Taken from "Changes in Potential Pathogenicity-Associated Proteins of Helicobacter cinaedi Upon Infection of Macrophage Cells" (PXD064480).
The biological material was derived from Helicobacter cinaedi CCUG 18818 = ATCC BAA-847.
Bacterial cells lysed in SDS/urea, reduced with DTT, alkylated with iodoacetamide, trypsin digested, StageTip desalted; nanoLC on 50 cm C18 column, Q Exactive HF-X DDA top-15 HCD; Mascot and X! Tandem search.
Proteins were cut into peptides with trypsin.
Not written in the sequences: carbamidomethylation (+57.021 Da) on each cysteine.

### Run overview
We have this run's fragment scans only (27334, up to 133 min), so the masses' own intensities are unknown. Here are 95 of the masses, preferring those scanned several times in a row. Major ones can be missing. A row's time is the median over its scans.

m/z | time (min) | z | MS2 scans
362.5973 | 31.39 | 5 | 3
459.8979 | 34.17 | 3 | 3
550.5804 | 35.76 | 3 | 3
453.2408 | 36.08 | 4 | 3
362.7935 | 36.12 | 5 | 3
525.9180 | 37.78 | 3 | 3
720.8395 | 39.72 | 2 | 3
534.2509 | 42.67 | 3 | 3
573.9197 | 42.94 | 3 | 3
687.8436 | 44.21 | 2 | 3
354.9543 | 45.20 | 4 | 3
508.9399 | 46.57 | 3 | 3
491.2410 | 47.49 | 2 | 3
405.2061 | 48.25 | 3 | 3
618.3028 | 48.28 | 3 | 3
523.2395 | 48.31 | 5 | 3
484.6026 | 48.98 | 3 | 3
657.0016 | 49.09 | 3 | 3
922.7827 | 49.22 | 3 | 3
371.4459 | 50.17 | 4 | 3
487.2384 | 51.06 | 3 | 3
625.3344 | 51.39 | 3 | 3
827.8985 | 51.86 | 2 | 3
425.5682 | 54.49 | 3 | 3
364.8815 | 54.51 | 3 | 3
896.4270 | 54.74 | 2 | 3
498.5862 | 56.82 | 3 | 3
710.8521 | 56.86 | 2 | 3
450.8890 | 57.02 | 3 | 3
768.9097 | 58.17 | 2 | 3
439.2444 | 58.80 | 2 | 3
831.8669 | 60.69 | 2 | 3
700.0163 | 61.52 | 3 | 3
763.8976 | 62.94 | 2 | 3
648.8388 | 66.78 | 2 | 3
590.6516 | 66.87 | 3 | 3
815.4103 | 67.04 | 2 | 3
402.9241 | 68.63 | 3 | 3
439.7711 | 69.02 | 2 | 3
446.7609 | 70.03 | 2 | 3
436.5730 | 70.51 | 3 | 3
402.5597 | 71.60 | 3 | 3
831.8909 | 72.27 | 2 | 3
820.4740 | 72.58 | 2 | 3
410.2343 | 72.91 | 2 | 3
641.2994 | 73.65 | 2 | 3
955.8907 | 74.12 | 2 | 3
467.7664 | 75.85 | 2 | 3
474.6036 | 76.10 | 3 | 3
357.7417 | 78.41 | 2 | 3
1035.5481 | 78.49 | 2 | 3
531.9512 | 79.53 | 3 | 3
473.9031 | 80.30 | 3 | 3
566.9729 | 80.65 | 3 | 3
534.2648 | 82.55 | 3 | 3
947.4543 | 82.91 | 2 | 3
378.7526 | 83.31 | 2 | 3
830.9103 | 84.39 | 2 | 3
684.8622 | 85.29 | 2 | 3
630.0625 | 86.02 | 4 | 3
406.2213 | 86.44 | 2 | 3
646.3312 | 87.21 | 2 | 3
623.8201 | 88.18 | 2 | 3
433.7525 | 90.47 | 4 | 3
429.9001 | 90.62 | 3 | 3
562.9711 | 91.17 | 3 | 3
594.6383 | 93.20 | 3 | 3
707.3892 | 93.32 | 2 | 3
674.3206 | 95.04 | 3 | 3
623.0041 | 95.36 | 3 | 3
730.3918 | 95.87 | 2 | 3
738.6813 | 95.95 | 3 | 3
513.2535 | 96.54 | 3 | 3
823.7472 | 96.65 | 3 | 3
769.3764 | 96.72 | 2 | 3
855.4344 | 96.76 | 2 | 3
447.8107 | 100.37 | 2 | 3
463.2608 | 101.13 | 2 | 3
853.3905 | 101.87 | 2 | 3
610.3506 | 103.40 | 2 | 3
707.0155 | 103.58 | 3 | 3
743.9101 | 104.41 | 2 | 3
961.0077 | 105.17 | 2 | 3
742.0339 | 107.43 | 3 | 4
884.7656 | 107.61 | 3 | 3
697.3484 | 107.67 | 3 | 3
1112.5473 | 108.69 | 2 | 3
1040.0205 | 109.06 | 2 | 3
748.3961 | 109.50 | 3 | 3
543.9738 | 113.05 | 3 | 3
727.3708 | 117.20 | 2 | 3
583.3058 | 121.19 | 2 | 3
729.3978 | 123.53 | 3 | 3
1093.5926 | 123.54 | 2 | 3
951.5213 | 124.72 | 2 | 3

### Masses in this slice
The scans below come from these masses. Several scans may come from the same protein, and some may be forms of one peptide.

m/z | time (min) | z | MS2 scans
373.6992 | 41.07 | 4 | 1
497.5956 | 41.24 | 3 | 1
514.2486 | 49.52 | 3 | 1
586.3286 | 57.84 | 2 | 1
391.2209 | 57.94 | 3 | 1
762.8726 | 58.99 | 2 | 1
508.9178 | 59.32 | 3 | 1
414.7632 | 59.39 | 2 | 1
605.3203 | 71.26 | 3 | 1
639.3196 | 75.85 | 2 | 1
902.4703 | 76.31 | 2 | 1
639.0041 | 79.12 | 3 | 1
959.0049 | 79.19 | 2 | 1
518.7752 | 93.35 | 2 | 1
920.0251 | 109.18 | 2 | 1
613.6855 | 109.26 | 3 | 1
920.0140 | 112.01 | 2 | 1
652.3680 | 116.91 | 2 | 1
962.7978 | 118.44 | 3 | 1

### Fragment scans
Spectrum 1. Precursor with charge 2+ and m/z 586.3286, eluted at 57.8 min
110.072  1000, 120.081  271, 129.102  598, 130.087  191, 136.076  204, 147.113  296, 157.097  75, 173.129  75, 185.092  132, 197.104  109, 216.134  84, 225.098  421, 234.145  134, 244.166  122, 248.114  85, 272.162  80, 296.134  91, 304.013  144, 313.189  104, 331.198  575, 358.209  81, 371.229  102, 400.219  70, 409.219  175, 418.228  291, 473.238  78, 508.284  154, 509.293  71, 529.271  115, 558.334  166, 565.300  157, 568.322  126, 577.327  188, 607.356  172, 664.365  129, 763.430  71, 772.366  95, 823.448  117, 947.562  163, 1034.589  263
Matched peaks: 147.113: y1; 234.145: y2; 331.198: y3; 418.228: y4; 565.300: y5; 664.365: y6; 763.430: y7; 947.562: y9; 1034.589: y10; 225.098: b2; 296.134: b3; 409.219: b4; 508.284: b5; 607.356: b6; 129.102: y1-H2O; 130.087: y1-NH3; 216.134: y2-H2O; 313.189: y3-H2O; 400.219: y4-H2O; 823.448: b8-H2O; 197.104: a2; 577.327: prec-H2O²⁺; 157.097: int(SP-CO); 185.092: int(SP); 272.162: int(SAL); 371.229: int(SALV); 110.072: imm H; 120.081: imm F
Putative IDs:
  HSALVVFSPSK [0.99]

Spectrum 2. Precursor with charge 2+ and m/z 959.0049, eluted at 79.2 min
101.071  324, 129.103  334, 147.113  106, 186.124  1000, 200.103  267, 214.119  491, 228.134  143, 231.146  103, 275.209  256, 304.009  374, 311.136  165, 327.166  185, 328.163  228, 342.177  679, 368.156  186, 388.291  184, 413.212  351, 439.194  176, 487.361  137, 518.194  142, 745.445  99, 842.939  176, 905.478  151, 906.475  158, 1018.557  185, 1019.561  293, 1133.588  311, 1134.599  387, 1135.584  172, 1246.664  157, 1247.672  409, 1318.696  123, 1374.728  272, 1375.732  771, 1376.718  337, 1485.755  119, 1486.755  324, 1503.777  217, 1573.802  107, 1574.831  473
Matched peaks: 147.113: y1; 275.209: y2; 388.291: y3; 487.361: y4; 745.445: y6; 905.478: y7; 1018.557: y8; 1133.588: y9; 1246.664: y10; 1374.728: y12; 1573.802: y14; 214.119: b2; 342.177: b3; 413.212: b4; 129.103: y1-H2O; 1485.755: y13-NH3; 842.939: y15-NH3²⁺; 186.124: a2; 200.103: int(QA); 228.134: int(VQ); 328.163: int(QAQ); 518.194: int(DLCE); 101.071: imm Q; 906.475: y7 13C; 1019.561: y8 13C; 1134.599: y9 13C; 1247.672: y10 13C; 1375.732: y12 13C; 1486.755: y13-NH3 13C
Putative IDs:
  NVQAQGAIDLCEEVIKK with an M+2 precursor [0.98]

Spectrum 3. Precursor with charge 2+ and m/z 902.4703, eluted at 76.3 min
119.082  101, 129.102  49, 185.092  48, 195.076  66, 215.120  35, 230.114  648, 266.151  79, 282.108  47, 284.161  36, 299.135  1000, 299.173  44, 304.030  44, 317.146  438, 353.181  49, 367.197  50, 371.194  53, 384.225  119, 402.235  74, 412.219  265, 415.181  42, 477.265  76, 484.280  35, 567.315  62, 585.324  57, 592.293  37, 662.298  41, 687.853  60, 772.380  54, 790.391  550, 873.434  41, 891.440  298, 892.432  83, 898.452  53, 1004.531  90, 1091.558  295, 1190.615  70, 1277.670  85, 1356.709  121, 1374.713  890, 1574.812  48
Matched peaks: 477.265: y4; 592.293: y5; 790.391: y7; 891.440: y8; 1004.531: y9; 1091.558: y10; 1190.615: y11; 1277.670: y12; 1374.713: y13; 687.853: y13²⁺; 1574.812: y15; 230.114: b2; 317.146: b3; 129.102: y1-H2O; 772.380: y7-H2O; 873.434: y8-H2O; 1356.709: y13-H2O; 299.135: b3-H2O; 412.219: b4-H2O; 185.092: int(PS); 266.151: int(PSV-H2O); 284.161: int(PSV); 371.194: int(PSVS); 415.181: int(TPTD); 585.324: int(PSVSIT)
Putative IDs:
  TQSIPSVSITPTDTTQK [0.99]

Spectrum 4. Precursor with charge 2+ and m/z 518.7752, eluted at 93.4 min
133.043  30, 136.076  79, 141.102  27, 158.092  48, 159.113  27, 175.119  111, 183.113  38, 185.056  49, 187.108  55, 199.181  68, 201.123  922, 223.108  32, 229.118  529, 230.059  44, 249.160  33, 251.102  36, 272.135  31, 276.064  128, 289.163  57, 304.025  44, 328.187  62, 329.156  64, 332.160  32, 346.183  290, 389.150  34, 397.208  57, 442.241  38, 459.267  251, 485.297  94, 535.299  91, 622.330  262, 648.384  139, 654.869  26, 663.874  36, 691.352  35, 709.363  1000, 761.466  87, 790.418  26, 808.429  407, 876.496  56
Matched peaks: 175.119: y1; 289.163: y3; 346.183: y4; 459.267: y5; 622.330: y6; 709.363: y7; 808.429: y8; 229.118: b2; 328.187: b3; 158.092: y1-NH3; 272.135: y3-NH3; 329.156: y4-NH3; 442.241: y5-NH3; 790.418: y8-H2O; 397.208: b4-H2O; 201.123: a2; 159.113: int(VS-CO); 187.108: int(VS); 223.108: int(SY-CO); 251.102: int(SY); 136.076: imm Y
Putative IDs:
  DLVSYLGGGR [0.99]

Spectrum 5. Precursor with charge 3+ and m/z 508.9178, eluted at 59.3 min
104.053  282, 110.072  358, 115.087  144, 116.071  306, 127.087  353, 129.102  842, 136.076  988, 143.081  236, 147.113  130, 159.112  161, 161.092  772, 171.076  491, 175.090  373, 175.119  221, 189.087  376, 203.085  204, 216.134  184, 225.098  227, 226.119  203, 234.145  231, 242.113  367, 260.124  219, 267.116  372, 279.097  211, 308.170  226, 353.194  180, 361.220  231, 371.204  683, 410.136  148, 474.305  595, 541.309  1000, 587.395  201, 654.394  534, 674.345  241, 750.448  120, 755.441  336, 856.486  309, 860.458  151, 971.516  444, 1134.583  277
Matched peaks: 147.113: y1; 234.145: y2; 371.204: y3; 541.309: y5; 654.394: y6; 755.441: y7; 856.486: y8; 971.516: y9; 1134.583: y10; 189.087: b2; 260.124: b3; 129.102: y1-H2O; 216.134: y2-H2O; 353.194: y3-H2O; 171.076: b2-H2O; 242.113: b3-H2O; 161.092: a2; 175.090: int(AM-CO); 203.085: int(AM); 225.098: int(HS); 279.097: int(YD); 308.170: int(GIH); 410.136: int(MYD); 104.053: imm M; 110.072: imm H; 136.076: imm Y
Putative IDs:
  TSAMYDTTLGIHSK [0.99]

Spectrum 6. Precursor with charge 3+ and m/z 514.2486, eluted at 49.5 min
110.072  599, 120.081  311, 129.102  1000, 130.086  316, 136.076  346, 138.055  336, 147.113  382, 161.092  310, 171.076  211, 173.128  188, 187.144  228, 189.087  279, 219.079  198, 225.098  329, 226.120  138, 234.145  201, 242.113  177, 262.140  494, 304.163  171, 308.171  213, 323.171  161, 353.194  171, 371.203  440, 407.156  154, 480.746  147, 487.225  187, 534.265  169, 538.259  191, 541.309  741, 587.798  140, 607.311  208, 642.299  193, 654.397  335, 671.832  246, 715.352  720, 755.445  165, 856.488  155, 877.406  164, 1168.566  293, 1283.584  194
Compared with scan 5, this peptide measures about 15.99 Da heavier. Shared peaks include scan 5's b2, y1, y2, y3, y5, y6, y7 and y8.
Matched peaks: 147.113: y1; 234.145: y2; 371.203: y3; 541.309: y5; 654.397: y6; 755.445: y7; 856.488: y8; 189.087: b2; 407.156: b4; 129.102: y1-H2O; 130.086: y1-NH3; 353.194: y3-H2O; 171.076: b2-H2O; 242.113: b3-H2O; 161.092: a2; 219.079: int(AM[Oxidation]); 225.098: int(HS); 308.171: int(GIH); 110.072: imm H; 136.076: imm Y
Putative IDs:
  TSAM[Oxidation]YDTTLGIHSK [0.99]

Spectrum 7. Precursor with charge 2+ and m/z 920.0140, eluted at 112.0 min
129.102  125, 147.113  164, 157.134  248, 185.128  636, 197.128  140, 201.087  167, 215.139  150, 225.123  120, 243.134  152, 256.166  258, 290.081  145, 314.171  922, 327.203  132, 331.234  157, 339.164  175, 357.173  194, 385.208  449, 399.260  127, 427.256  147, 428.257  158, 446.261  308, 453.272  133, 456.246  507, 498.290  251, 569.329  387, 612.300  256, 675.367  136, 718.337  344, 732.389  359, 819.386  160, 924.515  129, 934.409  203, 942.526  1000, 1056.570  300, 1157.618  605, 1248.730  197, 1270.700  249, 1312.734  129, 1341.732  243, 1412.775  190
Matched peaks: 147.113: y1; 331.234: y3; 446.261: y4; 675.367: y6; 732.389: y7; 942.526: y9; 1056.570: y10; 1157.618: y11; 1270.700: y12; 1341.732: y13; 1412.775: y14; 185.128: b2; 314.171: b3; 427.256: b4; 498.290: b5; 569.329: b6; 129.102: y1-H2O; 924.515: y9-H2O; 157.134: a2; 399.260: a4; 197.128: int(IT-H2O); 201.087: int(AE); 215.139: int(IT); 225.123: int(EI-H2O); 243.134: int(EI); 256.166: int(IAA); 385.208: int(AEIA); 612.300: int(PLGTQN[Deamidated])
Putative IDs:
  LAEIAAITNPLGTQN[Deamidated]AIK [0.99]

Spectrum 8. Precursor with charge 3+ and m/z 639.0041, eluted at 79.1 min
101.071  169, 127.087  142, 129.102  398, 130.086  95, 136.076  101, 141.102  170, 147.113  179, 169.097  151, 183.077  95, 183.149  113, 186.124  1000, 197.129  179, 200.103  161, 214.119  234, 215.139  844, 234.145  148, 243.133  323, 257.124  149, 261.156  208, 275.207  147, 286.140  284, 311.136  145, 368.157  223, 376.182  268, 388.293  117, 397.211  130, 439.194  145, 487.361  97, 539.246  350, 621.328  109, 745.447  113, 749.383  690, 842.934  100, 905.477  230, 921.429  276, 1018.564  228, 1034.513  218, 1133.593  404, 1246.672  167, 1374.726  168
Matched peaks: 147.113: y1; 275.207: y2; 388.293: y3; 487.361: y4; 745.447: y6; 905.477: y7; 1018.564: y8; 1133.593: y9; 1246.672: y10; 1374.726: y12; 214.119: b2; 129.102: y1-H2O; 130.086: y1-NH3; 842.934: y15-NH3²⁺; 186.124: a2; 257.124: int(AQG); 101.071: imm Q
Putative IDs:
  NVQAQGAIDLCEEVIKK [0.99]

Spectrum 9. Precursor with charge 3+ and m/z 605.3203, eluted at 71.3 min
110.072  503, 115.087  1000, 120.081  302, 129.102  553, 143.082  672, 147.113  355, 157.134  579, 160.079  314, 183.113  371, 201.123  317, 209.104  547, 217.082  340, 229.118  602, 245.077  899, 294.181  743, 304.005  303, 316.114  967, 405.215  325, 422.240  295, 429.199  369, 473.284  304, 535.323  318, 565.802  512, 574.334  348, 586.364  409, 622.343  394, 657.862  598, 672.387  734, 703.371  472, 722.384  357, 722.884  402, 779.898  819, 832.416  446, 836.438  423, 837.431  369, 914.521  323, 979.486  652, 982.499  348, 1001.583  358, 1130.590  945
Matched peaks: 147.113: y1; 294.181: y2; 422.240: y3; 535.323: y4; 672.387: y5; 914.521: y7; 1130.590: y9; 565.802: y9²⁺; 622.343: y10²⁺; 657.862: y11²⁺; 722.384: y12²⁺; 779.898: y13²⁺; 836.438: y14²⁺; 143.082: b2; 129.102: y1-H2O; 405.215: y3-NH3; 115.087: a2; 183.113: int(LS-H2O); 201.123: int(LS); 217.082: int(SE); 229.118: int(LD); 245.077: int(DE); 316.114: int(DEA); 429.199: int(ALDE); 110.072: imm H; 120.081: imm F; 722.884: y12²⁺ 13C
Putative IDs:
  AALDEALSENKHLQFK [0.99]
Another precursor seems to contribute: MTFEESLQAR (2+), giving 574.334: y5; 703.371: y6; 832.416: y7; 979.486: y8

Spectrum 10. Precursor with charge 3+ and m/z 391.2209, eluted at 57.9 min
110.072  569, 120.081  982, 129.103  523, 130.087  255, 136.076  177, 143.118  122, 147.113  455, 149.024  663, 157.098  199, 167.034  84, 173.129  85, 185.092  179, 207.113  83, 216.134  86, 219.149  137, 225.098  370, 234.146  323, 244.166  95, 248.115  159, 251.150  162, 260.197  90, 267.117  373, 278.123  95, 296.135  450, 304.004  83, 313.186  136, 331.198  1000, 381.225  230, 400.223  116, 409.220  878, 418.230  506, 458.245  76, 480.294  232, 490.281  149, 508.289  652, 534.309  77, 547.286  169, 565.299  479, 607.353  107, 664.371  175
The same neutral mass as scan 1, at another charge and at about the same time. The peaks in common include scan 1's b5, b6, y1, y2, y3, y4, y5 and y6.
Matched peaks: 147.113: y1; 234.146: y2; 331.198: y3; 418.230: y4; 565.299: y5; 664.371: y6; 225.098: b2; 296.135: b3; 409.220: b4; 508.289: b5; 607.353: b6; 129.103: y1-H2O; 130.087: y1-NH3; 216.134: y2-H2O; 313.186: y3-H2O; 157.098: y3-H2O²⁺; 400.223: y4-H2O; 547.286: y5-H2O; 278.123: b3-H2O; 490.281: b5-H2O; 381.225: a4; 480.294: a5; 185.092: int(SP); 110.072: imm H; 120.081: imm F
Putative IDs:
  HSALVVFSPSK [0.99]

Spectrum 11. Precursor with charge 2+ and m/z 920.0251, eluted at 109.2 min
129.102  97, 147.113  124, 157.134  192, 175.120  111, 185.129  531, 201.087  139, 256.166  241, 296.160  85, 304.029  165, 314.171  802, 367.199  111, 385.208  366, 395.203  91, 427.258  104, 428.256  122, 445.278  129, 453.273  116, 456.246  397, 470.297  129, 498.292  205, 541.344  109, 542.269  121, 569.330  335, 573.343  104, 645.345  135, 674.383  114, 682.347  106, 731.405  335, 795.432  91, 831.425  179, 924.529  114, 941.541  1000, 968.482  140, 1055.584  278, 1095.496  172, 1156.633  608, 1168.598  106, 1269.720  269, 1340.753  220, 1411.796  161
Matched peaks: 147.113: y1; 445.278: y4; 674.383: y6; 731.405: y7; 941.541: y9; 1055.584: y10; 1156.633: y11; 1269.720: y12; 1340.753: y13; 1411.796: y14; 185.129: b2; 314.171: b3; 427.258: b4; 498.292: b5; 569.330: b6; 129.102: y1-H2O; 296.160: b3-H2O; 157.134: a2; 470.297: a5; 201.087: int(AE); 256.166: int(IAA); 385.208: int(AEIA)
Putative IDs:
  LAEIAAITNPLGTQNAIK with an M+1 precursor [0.99]

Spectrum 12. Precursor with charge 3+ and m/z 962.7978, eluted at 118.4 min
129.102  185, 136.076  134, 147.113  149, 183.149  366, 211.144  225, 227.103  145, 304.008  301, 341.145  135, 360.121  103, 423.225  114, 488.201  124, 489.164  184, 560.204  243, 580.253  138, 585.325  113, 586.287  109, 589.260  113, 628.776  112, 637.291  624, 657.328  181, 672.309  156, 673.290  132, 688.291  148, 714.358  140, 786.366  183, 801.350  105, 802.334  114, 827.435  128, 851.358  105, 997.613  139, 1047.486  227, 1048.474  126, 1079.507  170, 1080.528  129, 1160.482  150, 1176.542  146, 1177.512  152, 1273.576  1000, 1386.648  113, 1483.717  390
Matched peaks: 147.113: y1; 423.225: y3; 586.287: y4; 657.328: y5; 786.366: y6; 1047.486: y8; 1176.542: y9; 1273.576: y10; 637.291: y10²⁺; 1386.648: y11; 1483.717: y12; 1177.512: b10; 589.260: b10²⁺; 129.102: y1-H2O; 628.776: y10-NH3²⁺; 360.121: b3-NH3; 489.164: b4-NH3; 560.204: b5-NH3; 672.309: b6-H2O; 673.290: b6-NH3; 801.350: b7-H2O; 802.334: b7-NH3; 1160.482: b10-NH3; 580.253: b10-H2O²⁺; 183.149: int(LP-CO); 211.144: int(LP); 227.103: int(PE); 341.145: int(PEN); 488.201: int(EKDD); 688.291: int(PENFEA); 136.076: imm Y
Putative IDs:
  QTM[Oxidation]EALEKDDILPLPENFEAYFEK [0.90]

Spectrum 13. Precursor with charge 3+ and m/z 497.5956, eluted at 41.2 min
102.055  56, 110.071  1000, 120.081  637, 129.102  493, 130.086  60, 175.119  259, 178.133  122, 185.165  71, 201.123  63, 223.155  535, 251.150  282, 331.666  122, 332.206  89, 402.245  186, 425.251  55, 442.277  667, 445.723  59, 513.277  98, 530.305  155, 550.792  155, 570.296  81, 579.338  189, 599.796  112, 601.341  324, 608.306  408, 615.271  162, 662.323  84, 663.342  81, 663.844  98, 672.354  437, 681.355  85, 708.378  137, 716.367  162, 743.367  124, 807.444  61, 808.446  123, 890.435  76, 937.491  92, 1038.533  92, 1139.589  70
Matched peaks: 175.119: y1; 402.245: y3; 530.305: y4; 601.341: y5; 716.367: y6; 550.792: y9²⁺; 608.306: y10²⁺; 672.354: y11²⁺; 662.323: b5; 331.666: b5²⁺; 890.435: b7; 445.723: b7²⁺; 513.277: y4-NH3; 599.796: y10-NH3²⁺; 663.844: y11-NH3²⁺; 120.081: imm F
Putative IDs:
  FKDRDIDAQNLR [0.99]
Another precursor seems to contribute: HIVTTEVEHPAVR (3+), giving 251.150: b2; 442.277: y4; 579.338: y5; 681.355: b6; 708.378: y6; 807.444: y7

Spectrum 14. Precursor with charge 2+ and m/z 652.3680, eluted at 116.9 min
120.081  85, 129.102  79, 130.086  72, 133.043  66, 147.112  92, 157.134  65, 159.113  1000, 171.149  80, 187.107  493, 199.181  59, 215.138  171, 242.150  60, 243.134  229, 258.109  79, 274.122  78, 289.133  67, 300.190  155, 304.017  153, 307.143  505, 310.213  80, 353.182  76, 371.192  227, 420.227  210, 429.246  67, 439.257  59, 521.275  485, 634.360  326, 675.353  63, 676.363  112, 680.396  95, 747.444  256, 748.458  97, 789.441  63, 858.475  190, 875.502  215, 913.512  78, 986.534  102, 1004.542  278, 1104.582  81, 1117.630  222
Matched peaks: 147.112: y1; 307.143: y2; 420.227: y3; 521.275: y4; 634.360: y5; 747.444: y6; 875.502: y7; 1004.542: y8; 1117.630: y9; 187.107: b2; 300.190: b3; 129.102: y1-H2O; 130.086: y1-NH3; 289.133: y2-H2O; 858.475: y7-NH3; 429.246: y7-H2O²⁺; 986.534: y8-H2O; 159.113: a2; 215.138: int(LT); 242.150: int(QL); 243.134: int(LE); 258.109: int(EQ); 274.122: int(LC); 353.182: int(LEQ-H2O); 371.192: int(LEQ); 133.043: imm C(cam)
Putative IDs:
  SVLEQLLTLCK [0.99]

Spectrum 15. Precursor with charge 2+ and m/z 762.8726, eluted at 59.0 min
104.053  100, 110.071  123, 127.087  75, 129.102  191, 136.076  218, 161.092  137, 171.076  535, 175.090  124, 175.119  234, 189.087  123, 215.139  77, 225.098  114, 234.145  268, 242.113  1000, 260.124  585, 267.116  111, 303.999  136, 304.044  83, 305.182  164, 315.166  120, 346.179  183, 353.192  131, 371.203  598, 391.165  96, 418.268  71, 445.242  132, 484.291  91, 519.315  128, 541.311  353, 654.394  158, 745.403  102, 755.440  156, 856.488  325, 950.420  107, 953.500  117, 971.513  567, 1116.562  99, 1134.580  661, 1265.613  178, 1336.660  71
Same neutral mass as scan 5, in a different charge state and at about the same time. Shared peaks include that scan's y2, y3, y5, y6, y7, y8, y9 and y10.
Matched peaks: 234.145: y2; 371.203: y3; 484.291: y4; 541.311: y5; 654.394: y6; 755.440: y7; 856.488: y8; 971.513: y9; 1134.580: y10; 1265.613: y11; 1336.660: y12; 189.087: b2; 260.124: b3; 391.165: b4; 129.102: y1-H2O; 353.192: y3-H2O; 953.500: y9-H2O; 1116.562: y10-H2O; 171.076: b2-H2O; 242.113: b3-H2O; 161.092: a2; 215.139: int(TL); 225.098: int(HS); 104.053: imm M; 110.071: imm H; 136.076: imm Y
Putative IDs:
  TSAMYDTTLGIHSK [0.99]

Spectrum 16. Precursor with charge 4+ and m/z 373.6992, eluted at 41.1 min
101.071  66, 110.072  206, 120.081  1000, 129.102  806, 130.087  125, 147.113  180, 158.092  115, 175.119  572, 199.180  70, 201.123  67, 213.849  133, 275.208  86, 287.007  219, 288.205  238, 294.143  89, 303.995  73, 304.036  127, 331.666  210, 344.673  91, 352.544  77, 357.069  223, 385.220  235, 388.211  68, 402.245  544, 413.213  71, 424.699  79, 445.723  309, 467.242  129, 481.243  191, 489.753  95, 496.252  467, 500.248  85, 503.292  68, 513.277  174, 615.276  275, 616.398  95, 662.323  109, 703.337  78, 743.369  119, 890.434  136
Matched peaks: 175.119: y1; 288.205: y2; 402.245: y3; 662.323: b5; 331.666: b5²⁺; 388.211: b6²⁺; 890.434: b7; 445.723: b7²⁺; 481.243: b8²⁺; 158.092: y1-NH3; 385.220: y3-NH3; 513.277: y4-NH3; 500.248: int(DRDI); 101.071: imm Q; 120.081: imm F
Putative IDs:
  FKDRDIDAQNLR with an M+1 precursor [0.98]

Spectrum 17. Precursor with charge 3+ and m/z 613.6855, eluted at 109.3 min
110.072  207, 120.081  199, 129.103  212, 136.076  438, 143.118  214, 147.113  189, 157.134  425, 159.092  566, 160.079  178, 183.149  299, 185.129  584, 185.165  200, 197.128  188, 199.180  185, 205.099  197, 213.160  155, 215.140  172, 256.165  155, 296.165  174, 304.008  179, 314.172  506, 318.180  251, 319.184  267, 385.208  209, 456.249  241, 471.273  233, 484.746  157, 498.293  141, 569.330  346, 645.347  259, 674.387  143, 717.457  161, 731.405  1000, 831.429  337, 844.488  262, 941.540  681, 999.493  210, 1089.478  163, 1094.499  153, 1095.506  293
Matched peaks: 147.113: y1; 674.387: y6; 731.405: y7; 844.488: y8; 941.540: y9; 471.273: y9²⁺; 185.129: b2; 314.172: b3; 498.293: b5; 569.330: b6; 129.103: y1-H2O; 157.134: a2; 197.128: int(IT-H2O); 215.140: int(IT); 256.165: int(IAA); 385.208: int(AEIA)
Putative IDs:
  LAEIAAITNPLGTQNAIK with an M+1 precursor [0.99]

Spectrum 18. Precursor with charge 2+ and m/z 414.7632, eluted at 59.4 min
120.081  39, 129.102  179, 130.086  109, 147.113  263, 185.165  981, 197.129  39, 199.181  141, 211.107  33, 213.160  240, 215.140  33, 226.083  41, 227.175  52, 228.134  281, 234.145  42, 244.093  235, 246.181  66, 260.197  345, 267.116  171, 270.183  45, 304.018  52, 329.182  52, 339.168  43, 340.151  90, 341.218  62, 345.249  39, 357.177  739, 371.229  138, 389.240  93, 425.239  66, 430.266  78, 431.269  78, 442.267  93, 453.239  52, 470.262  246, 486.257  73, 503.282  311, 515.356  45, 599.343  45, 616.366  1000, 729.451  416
Matched peaks: 147.113: y1; 260.197: y2; 389.240: y3; 503.282: y4; 616.366: y5; 729.451: y6; 213.160: b2; 129.102: y1-H2O; 130.086: y1-NH3; 371.229: y3-H2O; 486.257: y4-NH3; 599.343: y5-NH3; 185.165: a2; 199.181: int(LL-CO); 226.083: int(NE-H2O); 227.175: int(LL); 228.134: int(LN); 244.093: int(NE); 339.168: int(LNE-H2O); 341.218: int(LLN); 357.177: int(LNE); 470.262: int(LLNE)
Putative IDs:
  VLLNEIK [0.99]

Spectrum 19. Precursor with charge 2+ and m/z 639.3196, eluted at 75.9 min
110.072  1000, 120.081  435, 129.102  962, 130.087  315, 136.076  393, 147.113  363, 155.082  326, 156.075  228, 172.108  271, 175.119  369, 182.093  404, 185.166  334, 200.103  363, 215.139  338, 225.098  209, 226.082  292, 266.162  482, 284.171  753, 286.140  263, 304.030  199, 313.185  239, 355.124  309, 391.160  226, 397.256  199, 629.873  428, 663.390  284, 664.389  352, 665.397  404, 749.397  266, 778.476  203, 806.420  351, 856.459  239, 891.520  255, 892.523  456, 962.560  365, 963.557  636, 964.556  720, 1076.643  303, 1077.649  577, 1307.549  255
Matched peaks: no assignments
Putative IDs: none found

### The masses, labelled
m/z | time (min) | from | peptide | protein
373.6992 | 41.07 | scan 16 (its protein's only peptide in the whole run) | FKDRDIDAQNLR with an M+1 precursor | ubiA (rests on one peptide)
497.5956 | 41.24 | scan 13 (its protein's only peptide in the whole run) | FKDRDIDAQNLR | ubiA (rests on one peptide)
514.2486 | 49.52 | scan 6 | TSAM[Oxidation]YDTTLGIHSK | Diguanylate cyclase (GGDEF) domain protein (A0AAI8MLB4)
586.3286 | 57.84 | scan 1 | HSALVVFSPSK | Diguanylate cyclase (GGDEF) domain protein (A0AAI8MLB4)
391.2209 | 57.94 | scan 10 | HSALVVFSPSK | Diguanylate cyclase (GGDEF) domain protein (A0AAI8MLB4)
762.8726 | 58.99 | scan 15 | TSAMYDTTLGIHSK | Diguanylate cyclase (GGDEF) domain protein (A0AAI8MLB4)
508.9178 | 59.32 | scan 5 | TSAMYDTTLGIHSK | Diguanylate cyclase (GGDEF) domain protein (A0AAI8MLB4)
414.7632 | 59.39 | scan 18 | VLLNEIK | Diguanylate cyclase (GGDEF) domain protein (A0AAI8MLB4)
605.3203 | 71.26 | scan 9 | AALDEALSENKHLQFK | Diguanylate cyclase (GGDEF) domain protein (A0AAI8MLB4)
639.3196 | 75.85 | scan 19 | unknown | -
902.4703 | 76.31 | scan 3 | TQSIPSVSITPTDTTQK | Diguanylate cyclase (GGDEF) domain protein (A0AAI8MLB4)
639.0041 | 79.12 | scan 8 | NVQAQGAIDLCEEVIKK | Diguanylate cyclase (GGDEF) domain protein (A0AAI8MLB4)
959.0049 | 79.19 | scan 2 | NVQAQGAIDLCEEVIKK with an M+2 precursor | Diguanylate cyclase (GGDEF) domain protein (A0AAI8MLB4)
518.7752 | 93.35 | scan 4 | DLVSYLGGGR | Diguanylate cyclase (GGDEF) domain protein (A0AAI8MLB4)
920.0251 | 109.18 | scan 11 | LAEIAAITNPLGTQNAIK with an M+1 precursor | Diguanylate cyclase (GGDEF) domain protein (A0AAI8MLB4)
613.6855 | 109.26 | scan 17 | LAEIAAITNPLGTQNAIK with an M+1 precursor | Diguanylate cyclase (GGDEF) domain protein (A0AAI8MLB4)
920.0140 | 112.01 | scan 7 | LAEIAAITNPLGTQN[Deamidated]AIK | Diguanylate cyclase (GGDEF) domain protein (A0AAI8MLB4)
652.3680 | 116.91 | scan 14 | SVLEQLLTLCK | Diguanylate cyclase (GGDEF) domain protein (A0AAI8MLB4)
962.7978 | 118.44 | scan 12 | QTM[Oxidation]EALEKDDILPLPENFEAYFEK | Diguanylate cyclase (GGDEF) domain protein (A0AAI8MLB4)

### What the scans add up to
- Scans 1, 2, 3, 4, 5, 6, 7, 8, 9, 10, 11, 12, 14, 15, 17 and 18: 10 peptides of Diguanylate cyclase (GGDEF) domain protein (HCBAA847_0436, A0AAI8MLB4). These scans cover residues 31-47, 54-77, 120-130, 143-167, 196-209, 229-239, 270-279, 286-302 and 341-356 of its 395 residues.